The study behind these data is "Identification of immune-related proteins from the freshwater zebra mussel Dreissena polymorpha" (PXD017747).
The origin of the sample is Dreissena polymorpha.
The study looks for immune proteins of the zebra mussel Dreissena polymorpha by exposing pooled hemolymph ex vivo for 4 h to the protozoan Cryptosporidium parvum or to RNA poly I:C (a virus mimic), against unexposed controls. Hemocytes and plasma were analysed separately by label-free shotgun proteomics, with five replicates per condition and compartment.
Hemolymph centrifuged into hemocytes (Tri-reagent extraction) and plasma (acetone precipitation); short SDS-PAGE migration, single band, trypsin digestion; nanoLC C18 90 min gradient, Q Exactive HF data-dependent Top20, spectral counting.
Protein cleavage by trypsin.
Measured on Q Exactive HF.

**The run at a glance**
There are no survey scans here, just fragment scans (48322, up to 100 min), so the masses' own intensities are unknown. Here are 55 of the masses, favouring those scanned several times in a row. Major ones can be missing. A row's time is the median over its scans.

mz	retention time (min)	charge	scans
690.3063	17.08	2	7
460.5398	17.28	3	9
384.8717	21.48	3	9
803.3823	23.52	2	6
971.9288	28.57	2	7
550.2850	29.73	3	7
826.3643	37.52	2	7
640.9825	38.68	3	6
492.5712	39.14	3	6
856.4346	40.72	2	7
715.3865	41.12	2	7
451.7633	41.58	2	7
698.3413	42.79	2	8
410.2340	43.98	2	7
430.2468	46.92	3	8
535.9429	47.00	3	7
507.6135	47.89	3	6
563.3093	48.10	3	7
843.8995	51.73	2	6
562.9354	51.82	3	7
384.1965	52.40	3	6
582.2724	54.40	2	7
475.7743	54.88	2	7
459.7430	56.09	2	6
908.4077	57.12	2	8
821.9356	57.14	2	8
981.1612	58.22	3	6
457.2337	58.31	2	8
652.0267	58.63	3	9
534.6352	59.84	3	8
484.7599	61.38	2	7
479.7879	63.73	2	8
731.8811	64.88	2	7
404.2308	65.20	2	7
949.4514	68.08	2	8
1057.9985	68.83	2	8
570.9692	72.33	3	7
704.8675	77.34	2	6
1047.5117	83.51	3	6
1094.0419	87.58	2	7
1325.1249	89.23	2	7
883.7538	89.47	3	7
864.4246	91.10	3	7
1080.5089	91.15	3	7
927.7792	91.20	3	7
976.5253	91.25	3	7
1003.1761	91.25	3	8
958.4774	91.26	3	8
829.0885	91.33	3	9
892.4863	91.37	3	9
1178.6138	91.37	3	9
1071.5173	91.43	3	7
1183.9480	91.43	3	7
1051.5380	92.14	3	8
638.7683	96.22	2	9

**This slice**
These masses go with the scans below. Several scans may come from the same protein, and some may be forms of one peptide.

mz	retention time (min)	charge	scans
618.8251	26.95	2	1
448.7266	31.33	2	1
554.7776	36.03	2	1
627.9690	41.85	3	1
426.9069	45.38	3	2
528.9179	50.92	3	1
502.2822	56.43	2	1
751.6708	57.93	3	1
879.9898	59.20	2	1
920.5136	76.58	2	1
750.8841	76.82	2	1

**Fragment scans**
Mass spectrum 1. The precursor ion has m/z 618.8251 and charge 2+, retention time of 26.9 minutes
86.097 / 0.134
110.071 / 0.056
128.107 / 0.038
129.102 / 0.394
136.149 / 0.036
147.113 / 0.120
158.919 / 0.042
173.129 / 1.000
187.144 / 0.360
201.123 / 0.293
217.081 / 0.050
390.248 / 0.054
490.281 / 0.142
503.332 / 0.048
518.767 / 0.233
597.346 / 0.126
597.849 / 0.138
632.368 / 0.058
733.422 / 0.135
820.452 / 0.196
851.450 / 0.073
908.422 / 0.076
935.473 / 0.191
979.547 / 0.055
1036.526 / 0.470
Marked peaks:
m/z 86.097: Imm-L/I
m/z 129.102: y(1)-H2O
m/z 147.113: y(1)
m/z 173.129: a(2)
m/z 201.123: b(2)
m/z 217.081: int. TD
m/z 390.248: y(3)
m/z 503.332: y(4)
m/z 518.767: y(9)++
m/z 632.368: y(5)
m/z 733.422: y(6)
m/z 820.452: y(7)
m/z 935.473: y(8)
m/z 1036.526: y(9)
Assignment: SITDSTELSRK - 0.99

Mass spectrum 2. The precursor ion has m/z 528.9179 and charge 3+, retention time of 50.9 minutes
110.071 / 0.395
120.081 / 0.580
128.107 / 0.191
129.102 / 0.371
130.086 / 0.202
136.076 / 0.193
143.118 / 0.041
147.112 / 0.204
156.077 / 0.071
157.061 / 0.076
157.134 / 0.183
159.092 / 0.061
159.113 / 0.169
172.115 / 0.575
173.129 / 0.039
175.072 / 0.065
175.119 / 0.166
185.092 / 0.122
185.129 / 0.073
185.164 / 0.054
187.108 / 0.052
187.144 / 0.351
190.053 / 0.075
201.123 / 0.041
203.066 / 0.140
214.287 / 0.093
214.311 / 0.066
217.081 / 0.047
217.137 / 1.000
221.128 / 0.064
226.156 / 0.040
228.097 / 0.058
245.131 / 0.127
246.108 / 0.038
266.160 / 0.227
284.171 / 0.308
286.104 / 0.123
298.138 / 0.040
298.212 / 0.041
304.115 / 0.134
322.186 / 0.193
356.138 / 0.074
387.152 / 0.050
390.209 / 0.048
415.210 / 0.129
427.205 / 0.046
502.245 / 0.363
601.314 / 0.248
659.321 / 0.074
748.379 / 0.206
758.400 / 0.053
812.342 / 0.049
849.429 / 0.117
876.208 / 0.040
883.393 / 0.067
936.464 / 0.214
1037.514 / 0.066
Marked peaks:
m/z 110.071: Imm-H
m/z 120.081: Imm-F
m/z 129.102: y(1)-H2O
m/z 130.086: y(1)-NH3
m/z 147.112: y(1)
m/z 159.113: int. VS-CO
m/z 173.129: int. LS-CO
m/z 175.072: int. SD-CO
m/z 187.108: int. VS
m/z 201.123: int. LS
m/z 203.066: int. SD
m/z 217.081: int. DT
m/z 217.137: a(2)
m/z 245.131: b(2)
m/z 266.160: y(2)-H2O
m/z 284.171: y(2)
m/z 286.104: int. SDT-H2O
m/z 304.115: int. SDT
m/z 356.138: int. SMH
m/z 415.210: y(3)
m/z 502.245: y(4)
m/z 601.314: y(5)
m/z 748.379: y(6)
m/z 849.429: y(7)
m/z 936.464: y(8)
m/z 1037.514: y(9)
Assignment: MLSDTTSTFVSMHK - 0.99

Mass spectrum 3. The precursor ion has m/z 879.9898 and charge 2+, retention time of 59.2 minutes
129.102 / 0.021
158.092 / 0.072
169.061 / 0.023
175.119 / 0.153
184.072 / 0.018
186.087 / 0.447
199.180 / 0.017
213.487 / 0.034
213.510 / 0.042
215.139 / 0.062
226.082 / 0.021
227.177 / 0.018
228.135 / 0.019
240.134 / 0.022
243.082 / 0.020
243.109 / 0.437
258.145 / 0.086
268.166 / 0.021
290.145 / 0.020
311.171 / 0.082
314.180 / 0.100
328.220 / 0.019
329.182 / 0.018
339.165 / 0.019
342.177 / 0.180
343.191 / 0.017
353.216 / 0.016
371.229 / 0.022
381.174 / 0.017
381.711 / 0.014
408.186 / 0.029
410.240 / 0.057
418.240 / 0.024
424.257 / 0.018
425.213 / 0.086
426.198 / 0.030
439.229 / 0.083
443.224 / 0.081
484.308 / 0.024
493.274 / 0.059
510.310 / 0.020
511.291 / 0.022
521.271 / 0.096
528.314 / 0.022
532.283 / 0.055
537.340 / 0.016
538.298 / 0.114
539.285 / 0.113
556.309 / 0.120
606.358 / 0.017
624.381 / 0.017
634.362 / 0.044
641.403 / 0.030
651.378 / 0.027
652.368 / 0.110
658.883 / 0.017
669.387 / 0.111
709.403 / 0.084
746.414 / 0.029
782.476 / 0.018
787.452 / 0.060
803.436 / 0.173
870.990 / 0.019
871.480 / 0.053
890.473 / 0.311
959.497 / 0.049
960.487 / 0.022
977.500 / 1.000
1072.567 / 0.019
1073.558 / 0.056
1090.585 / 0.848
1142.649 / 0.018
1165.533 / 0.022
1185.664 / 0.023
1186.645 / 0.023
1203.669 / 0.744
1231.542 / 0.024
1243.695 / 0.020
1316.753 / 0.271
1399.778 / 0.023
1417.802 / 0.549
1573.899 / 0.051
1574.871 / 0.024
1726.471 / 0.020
Marked peaks:
m/z 158.092: a(2)
m/z 169.061: b(2)-NH3
m/z 175.119: y(1)
m/z 186.087: b(2)
m/z 199.180: int. LL-CO
m/z 215.139: int. TL
m/z 226.082: b(3)-NH3
m/z 227.177: int. LL
m/z 228.135: int. LN
m/z 240.134: int. GVT-H2O
m/z 243.109: b(3)
m/z 258.145: int. GVT
m/z 290.145: y(2)
m/z 311.171: int. TLN-H2O
m/z 314.180: a(4)
m/z 328.220: int. TLL
m/z 329.182: int. TLN
m/z 342.177: b(4)
m/z 371.229: int. GVTL
m/z 418.240: y(3)
m/z 425.213: b(5)-H2O
m/z 426.198: b(5)-NH3
m/z 443.224: b(5)
m/z 528.314: a(6)
m/z 532.283: y(4)
m/z 538.298: b(6)-H2O
m/z 539.285: b(6)-NH3
m/z 556.309: b(6)
m/z 651.378: b(7)-H2O
m/z 652.368: b(7)-NH3
m/z 658.883: y(12)++
m/z 669.387: b(7)
m/z 709.403: y(13)++
m/z 746.414: y(6)
m/z 782.476: b(8)
m/z 787.452: y(15)++
m/z 803.436: y(7)
m/z 870.990: prec-H2O++
m/z 871.480: prec-NH3++
m/z 890.473: y(8)
m/z 959.497: y(9)-H2O
m/z 977.500: y(9)
m/z 1072.567: y(10)-H2O
m/z 1073.558: y(10)-NH3
m/z 1090.585: y(10)
m/z 1185.664: y(11)-H2O
m/z 1186.645: y(11)-NH3
m/z 1203.669: y(11)
m/z 1316.753: y(12)
m/z 1399.778: y(13)-H2O
m/z 1417.802: y(13)
m/z 1573.899: y(15)
Assignment: NAGVTLLISSGTLNKDR - 0.75

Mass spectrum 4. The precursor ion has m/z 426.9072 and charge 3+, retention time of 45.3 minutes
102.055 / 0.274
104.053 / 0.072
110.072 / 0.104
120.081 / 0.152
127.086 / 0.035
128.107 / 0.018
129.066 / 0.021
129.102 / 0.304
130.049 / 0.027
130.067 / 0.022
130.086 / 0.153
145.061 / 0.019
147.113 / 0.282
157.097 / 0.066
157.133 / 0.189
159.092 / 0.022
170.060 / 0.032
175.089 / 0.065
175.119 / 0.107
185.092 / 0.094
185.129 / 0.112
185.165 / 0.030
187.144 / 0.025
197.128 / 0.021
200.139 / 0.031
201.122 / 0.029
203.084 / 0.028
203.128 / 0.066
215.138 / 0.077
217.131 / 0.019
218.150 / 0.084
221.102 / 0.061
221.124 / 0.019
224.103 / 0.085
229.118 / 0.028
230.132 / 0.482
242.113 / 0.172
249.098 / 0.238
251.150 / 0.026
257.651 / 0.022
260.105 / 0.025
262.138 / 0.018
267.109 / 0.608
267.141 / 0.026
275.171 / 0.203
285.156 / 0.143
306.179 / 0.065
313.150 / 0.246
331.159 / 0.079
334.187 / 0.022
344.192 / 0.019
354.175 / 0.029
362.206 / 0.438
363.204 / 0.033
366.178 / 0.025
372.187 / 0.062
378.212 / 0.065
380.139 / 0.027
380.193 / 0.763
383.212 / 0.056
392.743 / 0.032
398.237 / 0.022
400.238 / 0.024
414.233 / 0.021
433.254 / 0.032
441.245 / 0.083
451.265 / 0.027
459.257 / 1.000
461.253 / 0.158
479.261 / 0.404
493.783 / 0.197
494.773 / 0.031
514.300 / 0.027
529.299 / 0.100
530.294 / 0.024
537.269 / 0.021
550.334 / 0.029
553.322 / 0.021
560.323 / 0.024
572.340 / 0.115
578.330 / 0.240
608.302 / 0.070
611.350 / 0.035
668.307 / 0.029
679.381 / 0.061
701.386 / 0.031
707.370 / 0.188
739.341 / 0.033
Marked peaks:
m/z 102.055: Imm-E
m/z 175.119: y(1)
m/z 344.192: b(3)-H2O
m/z 362.206: b(3)
m/z 441.245: b(4)-H2O
m/z 459.257: b(4)
m/z 560.323: y(5)-H2O
m/z 572.340: b(5)
m/z 578.330: y(5)
m/z 701.386: b(6)
m/z 707.370: y(6)
Assignment: VVYPIESSTKR - 0.75

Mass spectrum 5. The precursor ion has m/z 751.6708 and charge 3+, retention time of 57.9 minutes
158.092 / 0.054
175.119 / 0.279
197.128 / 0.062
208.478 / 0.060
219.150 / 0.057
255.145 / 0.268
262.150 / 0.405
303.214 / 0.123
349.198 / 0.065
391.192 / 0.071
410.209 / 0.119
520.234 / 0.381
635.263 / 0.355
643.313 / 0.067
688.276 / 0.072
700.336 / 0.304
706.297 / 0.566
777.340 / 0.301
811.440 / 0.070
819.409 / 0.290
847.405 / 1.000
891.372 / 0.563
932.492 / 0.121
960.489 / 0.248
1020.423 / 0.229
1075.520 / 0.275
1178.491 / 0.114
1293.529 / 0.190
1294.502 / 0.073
Marked peaks: -
Assignment: none found

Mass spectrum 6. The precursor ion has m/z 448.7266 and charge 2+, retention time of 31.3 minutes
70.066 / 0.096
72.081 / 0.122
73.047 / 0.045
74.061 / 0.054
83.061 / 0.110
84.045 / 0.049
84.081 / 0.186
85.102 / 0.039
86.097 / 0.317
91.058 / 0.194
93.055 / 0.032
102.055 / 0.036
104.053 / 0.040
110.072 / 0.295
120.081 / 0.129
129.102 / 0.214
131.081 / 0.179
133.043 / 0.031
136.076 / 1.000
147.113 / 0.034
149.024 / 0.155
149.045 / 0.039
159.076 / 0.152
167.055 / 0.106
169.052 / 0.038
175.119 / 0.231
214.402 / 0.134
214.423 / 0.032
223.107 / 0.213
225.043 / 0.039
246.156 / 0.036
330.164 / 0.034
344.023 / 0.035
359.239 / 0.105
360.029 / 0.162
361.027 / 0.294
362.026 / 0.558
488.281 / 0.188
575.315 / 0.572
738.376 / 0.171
Marked peaks:
m/z 84.045: Imm-E-H2O
m/z 86.097: Imm-L/I
m/z 102.055: Imm-E
m/z 131.081: a(2)
m/z 136.076: Imm-Y
m/z 159.076: b(2)
m/z 175.119: y(1)
m/z 246.156: y(2)
m/z 330.164: int. SEL
m/z 359.239: y(3)
m/z 488.281: y(4)
m/z 575.315: y(5)
m/z 738.376: y(6)
Assignment: ASYSELAR - 0.95

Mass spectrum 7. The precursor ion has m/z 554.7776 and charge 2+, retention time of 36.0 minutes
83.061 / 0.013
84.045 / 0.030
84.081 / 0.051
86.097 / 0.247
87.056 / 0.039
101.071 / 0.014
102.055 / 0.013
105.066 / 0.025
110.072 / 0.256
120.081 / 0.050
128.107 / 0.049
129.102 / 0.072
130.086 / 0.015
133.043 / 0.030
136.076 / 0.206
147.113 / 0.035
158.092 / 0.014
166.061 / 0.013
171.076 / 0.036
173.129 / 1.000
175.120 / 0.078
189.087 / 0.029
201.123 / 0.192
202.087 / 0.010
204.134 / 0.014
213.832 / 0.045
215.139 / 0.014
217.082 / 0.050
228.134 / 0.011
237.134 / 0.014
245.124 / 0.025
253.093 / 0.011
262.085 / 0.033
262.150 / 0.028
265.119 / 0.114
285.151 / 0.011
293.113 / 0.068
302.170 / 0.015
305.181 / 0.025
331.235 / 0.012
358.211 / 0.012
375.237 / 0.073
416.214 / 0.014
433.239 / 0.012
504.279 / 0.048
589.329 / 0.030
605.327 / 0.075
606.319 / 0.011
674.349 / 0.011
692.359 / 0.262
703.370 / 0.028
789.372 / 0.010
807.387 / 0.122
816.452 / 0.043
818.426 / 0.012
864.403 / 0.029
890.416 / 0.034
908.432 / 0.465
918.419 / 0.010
Against scan 1, the neutral mass is about 128.10 Da lighter. The peaks in common include scan 1's b(2). Moved by the same mass: that scan's y(3) to 262.150 (y(2) here), y(4) to 375.237 (y(3) here), y(5) to 504.279 (y(4) here), y(6) to 605.327 (y(5) here), y(7) to 692.359 (y(6) here).
Marked peaks:
m/z 84.045: Imm-E-H2O
m/z 86.097: Imm-L/I
m/z 102.055: Imm-E
m/z 158.092: y(1)-NH3
m/z 171.076: int. ST-H2O
m/z 173.129: a(2)
m/z 175.120: y(1)
m/z 189.087: int. ST
m/z 201.123: b(2)
m/z 215.139: int. IT
m/z 217.082: int. TD
m/z 245.124: y(2)-NH3
m/z 262.150: y(2)
m/z 302.170: b(3)
m/z 358.211: y(3)-NH3
m/z 375.237: y(3)
m/z 504.279: y(4)
m/z 605.327: y(5)
m/z 674.349: y(6)-H2O
m/z 692.359: y(6)
m/z 789.372: y(7)-H2O
m/z 807.387: y(7)
m/z 890.416: y(8)-H2O
m/z 908.432: y(8)
Assignment: SITDSTELSR - 0.99

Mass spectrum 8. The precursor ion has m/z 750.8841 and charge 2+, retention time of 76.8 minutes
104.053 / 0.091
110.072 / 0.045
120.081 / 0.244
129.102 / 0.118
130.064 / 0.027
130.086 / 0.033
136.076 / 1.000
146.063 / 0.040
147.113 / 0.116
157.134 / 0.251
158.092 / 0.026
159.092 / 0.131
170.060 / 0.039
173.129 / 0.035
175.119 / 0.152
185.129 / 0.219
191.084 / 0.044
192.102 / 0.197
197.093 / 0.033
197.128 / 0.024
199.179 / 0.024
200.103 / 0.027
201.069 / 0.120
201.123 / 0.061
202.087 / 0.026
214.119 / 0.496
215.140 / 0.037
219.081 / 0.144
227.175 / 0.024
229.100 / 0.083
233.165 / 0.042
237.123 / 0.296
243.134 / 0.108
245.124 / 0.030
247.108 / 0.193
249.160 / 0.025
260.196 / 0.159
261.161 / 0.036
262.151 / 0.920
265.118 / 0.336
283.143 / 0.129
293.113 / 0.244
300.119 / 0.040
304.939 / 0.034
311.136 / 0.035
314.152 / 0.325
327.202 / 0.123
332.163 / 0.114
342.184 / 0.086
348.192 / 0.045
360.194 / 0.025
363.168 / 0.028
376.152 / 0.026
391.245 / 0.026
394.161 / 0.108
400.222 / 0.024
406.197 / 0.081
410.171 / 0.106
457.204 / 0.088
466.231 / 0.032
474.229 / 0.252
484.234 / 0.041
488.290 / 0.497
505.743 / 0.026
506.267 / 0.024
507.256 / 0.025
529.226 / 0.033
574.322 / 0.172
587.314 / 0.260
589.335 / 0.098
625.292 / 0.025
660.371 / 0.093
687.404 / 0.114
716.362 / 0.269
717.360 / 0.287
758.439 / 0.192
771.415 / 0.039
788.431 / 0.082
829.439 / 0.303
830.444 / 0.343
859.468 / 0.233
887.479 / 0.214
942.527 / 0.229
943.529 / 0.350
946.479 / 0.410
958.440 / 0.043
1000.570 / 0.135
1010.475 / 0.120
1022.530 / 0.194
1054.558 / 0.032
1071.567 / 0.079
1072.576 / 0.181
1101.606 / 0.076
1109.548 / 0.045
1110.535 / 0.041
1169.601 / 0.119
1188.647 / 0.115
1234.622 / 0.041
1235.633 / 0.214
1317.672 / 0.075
Marked peaks:
m/z 104.053: Imm-M
m/z 120.081: Imm-F
m/z 129.102: y(1)-H2O
m/z 130.086: y(1)-NH3
m/z 136.076: Imm-Y
m/z 147.113: y(1)
m/z 191.084: a(2)
m/z 201.069: b(2)-H2O
m/z 219.081: b(2)
m/z 260.196: y(2)
m/z 314.152: b(3)-H2O
m/z 332.163: b(3)
m/z 342.184: int. PML
m/z 348.192: int. SLF
m/z 363.168: int. YAQ
m/z 488.290: y(4)
m/z 589.335: y(5)
m/z 660.371: y(6)
m/z 788.431: y(7)
m/z 859.468: y(8)
m/z 1022.530: y(9)
m/z 1110.535: b(10)
m/z 1169.601: y(10)
Assignment: MSLFYAQATPMLK - 0.99

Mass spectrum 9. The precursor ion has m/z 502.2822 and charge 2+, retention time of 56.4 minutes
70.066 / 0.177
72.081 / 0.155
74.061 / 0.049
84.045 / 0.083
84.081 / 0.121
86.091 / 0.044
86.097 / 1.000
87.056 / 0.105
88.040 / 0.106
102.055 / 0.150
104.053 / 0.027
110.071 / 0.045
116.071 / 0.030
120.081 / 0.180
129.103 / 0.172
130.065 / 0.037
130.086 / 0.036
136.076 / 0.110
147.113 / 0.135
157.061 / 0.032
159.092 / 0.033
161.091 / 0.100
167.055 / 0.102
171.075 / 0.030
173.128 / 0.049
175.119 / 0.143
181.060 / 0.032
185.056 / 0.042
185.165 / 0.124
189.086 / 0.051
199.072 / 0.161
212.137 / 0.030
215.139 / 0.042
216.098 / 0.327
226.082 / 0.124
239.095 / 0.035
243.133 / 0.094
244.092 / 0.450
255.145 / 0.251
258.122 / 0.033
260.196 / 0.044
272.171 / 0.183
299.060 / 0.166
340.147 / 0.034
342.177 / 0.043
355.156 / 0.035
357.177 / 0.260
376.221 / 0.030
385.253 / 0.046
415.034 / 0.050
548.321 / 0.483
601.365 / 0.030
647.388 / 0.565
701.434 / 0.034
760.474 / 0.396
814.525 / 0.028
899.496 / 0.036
Marked peaks:
m/z 70.066: Imm-P
m/z 72.081: Imm-V
m/z 84.045: Imm-E-H2O
m/z 86.097: Imm-L/I
m/z 87.056: a(1)
m/z 102.055: Imm-E
m/z 136.076: Imm-Y
m/z 175.119: y(1)
m/z 215.139: int. EL-CO
m/z 216.098: a(2)
m/z 226.082: b(2)-H2O
m/z 243.133: int. EL
m/z 244.092: b(2)
m/z 255.145: y(2)-NH3
m/z 272.171: y(2)
m/z 340.147: b(3)-NH3
m/z 357.177: b(3)
m/z 376.221: int. LVY
m/z 385.253: y(3)
m/z 548.321: y(4)
m/z 647.388: y(5)
m/z 760.474: y(6)
Assignment: NELVYIPR - 0.99

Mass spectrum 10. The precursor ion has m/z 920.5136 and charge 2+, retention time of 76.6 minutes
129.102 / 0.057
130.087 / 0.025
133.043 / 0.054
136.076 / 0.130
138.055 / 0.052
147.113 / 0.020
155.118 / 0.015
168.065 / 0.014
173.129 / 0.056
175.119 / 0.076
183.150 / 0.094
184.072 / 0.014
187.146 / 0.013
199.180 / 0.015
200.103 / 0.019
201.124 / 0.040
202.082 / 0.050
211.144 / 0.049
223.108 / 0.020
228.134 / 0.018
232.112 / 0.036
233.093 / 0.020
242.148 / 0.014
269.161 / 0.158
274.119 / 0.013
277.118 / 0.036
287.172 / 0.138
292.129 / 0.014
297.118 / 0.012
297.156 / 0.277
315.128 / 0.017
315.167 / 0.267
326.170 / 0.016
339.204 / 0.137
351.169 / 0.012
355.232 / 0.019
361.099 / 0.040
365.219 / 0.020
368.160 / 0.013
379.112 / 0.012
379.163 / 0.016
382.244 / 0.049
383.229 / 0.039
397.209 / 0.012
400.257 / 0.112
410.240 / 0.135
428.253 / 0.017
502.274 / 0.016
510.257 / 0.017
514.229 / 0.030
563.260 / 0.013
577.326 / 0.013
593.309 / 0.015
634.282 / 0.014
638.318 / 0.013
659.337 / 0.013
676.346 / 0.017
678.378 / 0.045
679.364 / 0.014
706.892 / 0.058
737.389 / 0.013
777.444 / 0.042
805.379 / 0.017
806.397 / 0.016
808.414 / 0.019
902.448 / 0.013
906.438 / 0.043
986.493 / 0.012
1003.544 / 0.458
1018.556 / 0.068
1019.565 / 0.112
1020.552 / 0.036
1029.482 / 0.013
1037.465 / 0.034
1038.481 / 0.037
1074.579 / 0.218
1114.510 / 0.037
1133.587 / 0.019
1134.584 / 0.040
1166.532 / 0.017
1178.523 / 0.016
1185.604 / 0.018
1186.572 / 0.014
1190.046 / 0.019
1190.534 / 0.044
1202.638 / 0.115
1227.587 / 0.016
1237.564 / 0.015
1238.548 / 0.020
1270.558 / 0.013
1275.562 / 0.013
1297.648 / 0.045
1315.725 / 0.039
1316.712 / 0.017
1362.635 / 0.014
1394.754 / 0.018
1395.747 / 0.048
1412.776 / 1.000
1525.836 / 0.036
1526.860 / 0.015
Marked peaks:
m/z 173.129: int. SI-CO
m/z 175.119: y(1)
m/z 183.150: int. IP-CO
m/z 184.072: b(3)-H2O
m/z 200.103: int. QA
m/z 201.124: int. SI
m/z 202.082: b(3)
m/z 211.144: int. IP
m/z 242.148: int. LQ
m/z 287.172: a(4)
m/z 297.156: b(4)-H2O
m/z 315.167: b(4)
m/z 326.170: int. PEV
m/z 339.204: int. PLQ
m/z 397.209: int. APEV
m/z 400.257: a(5)
m/z 410.240: b(5)-H2O
m/z 428.253: b(5)
m/z 502.274: y(9)++
m/z 577.326: y(5)
m/z 593.309: y(11)-NH3++
m/z 678.378: y(6)
m/z 706.892: y(13)++
m/z 777.444: y(7)
m/z 1003.544: y(9)
m/z 1074.579: y(10)
m/z 1185.604: y(11)-NH3
m/z 1202.638: y(11)
m/z 1315.725: y(12)
m/z 1394.754: y(13)-H2O
m/z 1395.747: y(13)-NH3
m/z 1412.776: y(13)
Assignment: GGSIIPLQAPEVTTTLSR - 0.99
Probable co-eluting peptide: MSC(cam)PSC(cam)PDRDISIAEMTELVC(cam)ER (3+), giving b(3) 379.112, y(4) 563.260, y(5) 676.346, y(7) 906.438, y(10) 1237.564

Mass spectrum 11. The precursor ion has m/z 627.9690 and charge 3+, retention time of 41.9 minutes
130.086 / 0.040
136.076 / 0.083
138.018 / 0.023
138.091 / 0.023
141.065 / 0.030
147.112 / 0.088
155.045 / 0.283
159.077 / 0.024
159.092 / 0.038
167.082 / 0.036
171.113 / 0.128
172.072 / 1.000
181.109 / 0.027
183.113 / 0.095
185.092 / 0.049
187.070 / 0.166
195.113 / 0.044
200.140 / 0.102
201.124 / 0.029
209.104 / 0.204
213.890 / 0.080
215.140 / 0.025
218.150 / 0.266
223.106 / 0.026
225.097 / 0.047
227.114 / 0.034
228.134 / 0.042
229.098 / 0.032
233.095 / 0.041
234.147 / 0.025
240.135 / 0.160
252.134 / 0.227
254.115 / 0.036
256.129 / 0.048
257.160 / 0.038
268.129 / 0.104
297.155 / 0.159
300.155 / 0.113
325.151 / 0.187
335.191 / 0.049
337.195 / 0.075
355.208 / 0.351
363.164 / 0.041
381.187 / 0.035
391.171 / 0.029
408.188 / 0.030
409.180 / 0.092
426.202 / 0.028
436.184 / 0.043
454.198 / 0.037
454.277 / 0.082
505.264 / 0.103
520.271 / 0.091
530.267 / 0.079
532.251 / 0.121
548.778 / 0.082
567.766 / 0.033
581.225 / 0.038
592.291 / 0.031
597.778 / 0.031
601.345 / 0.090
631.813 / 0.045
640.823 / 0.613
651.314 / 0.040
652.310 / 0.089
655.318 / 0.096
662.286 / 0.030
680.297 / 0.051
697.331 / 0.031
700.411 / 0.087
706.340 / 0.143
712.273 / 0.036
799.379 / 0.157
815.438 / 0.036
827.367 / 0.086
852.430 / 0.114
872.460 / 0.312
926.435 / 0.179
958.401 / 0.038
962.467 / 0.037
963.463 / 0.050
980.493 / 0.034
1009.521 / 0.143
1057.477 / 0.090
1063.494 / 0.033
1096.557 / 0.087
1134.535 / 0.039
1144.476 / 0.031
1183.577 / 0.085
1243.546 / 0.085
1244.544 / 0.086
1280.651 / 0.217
Marked peaks:
m/z 130.086: y(1)-NH3
m/z 147.112: y(1)
m/z 155.045: b(2)-NH3
m/z 159.077: int. GE-CO
m/z 167.082: int. PS-H2O
m/z 171.113: int. LG
m/z 172.072: b(2)
m/z 181.109: int. HA-CO
m/z 185.092: int. PS
m/z 187.070: int. GE
m/z 200.140: y(2)-H2O
m/z 201.124: y(2)-NH3
m/z 209.104: int. HA
m/z 218.150: y(2)
m/z 225.097: int. SH
m/z 228.134: int. NL
m/z 229.098: int. MP
m/z 257.160: a(3)
m/z 268.129: b(3)-NH3
m/z 300.155: int. LGE
m/z 325.151: b(4)-NH3
m/z 337.195: y(3)-H2O
m/z 355.208: y(3)
m/z 409.180: int. PSSH
m/z 454.198: b(5)-NH3
m/z 454.277: y(4)
m/z 505.264: y(9)++
m/z 548.778: y(10)++
m/z 592.291: y(11)++
m/z 601.345: y(5)
m/z 631.813: y(12)-H2O++
m/z 640.823: y(12)++
m/z 697.331: y(13)-H2O++
m/z 700.411: y(6)
m/z 706.340: y(13)++
m/z 799.379: y(15)++
m/z 815.438: y(7)
m/z 872.460: y(8)
m/z 1009.521: y(9)
m/z 1096.557: y(10)
m/z 1183.577: y(11)
m/z 1280.651: y(12)
Assignment: GNLGEMPSSHGDVFVHAK - 0.99

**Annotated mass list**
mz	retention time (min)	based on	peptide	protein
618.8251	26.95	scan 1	SITDSTELSRK	Dyp-type peroxidase C-terminal domain-containing protein (A0A9D4BSD4)
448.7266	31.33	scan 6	ASYSELAR	Uncharacterized protein (A0A9D4H375)
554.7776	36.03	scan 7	SITDSTELSR	Dyp-type peroxidase C-terminal domain-containing protein (A0A9D4BSD4)
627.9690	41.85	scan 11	GNLGEMPSSHGDVFVHAK	Dyp-type peroxidase C-terminal domain-containing protein (A0A9D4BSD4)
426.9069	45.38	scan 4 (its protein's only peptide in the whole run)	VVYPIESSTKR (uncertain)	Tyrosinase copper-binding domain-containing protein (A0A9D4CRU3), if the peptide is right (rests on one peptide)
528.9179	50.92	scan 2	MLSDTTSTFVSMHK	CYRIA/CYRIB Rac1 binding domain-containing protein (A0A9D3Y9B9)
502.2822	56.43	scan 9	NELVYIPR	Uncharacterized protein (A0A9D4H375)
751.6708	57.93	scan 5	unknown	-
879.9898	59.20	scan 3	NAGVTLLISSGTLNKDR (uncertain)	-
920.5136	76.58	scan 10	GGSIIPLQAPEVTTTLSR	P-type domain-containing protein (A0A9D4LRZ4)
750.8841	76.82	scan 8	MSLFYAQATPMLK	CYRIA/CYRIB Rac1 binding domain-containing protein (A0A9D3Y9B9)

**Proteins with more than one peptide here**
- Scans 1, 7 and 11: 3 peptides of Dyp-type peroxidase C-terminal domain-containing protein (DPMN_065845, A0A9D4BSD4). These scans cover residues 165-182 and 279-289 of its 384 residues.
- Scans 2 and 8: 2 peptides of CYRIA/CYRIB Rac1 binding domain-containing protein (DPMN_083434, A0A9D3Y9B9). These scans cover residues 191-217 of its 330 residues.
- Scans 6 and 9: 2 peptides of Uncharacterized protein (DPMN_130621, A0A9D4H375). These scans cover residues 61-68 and 403-410 of its 513 residues.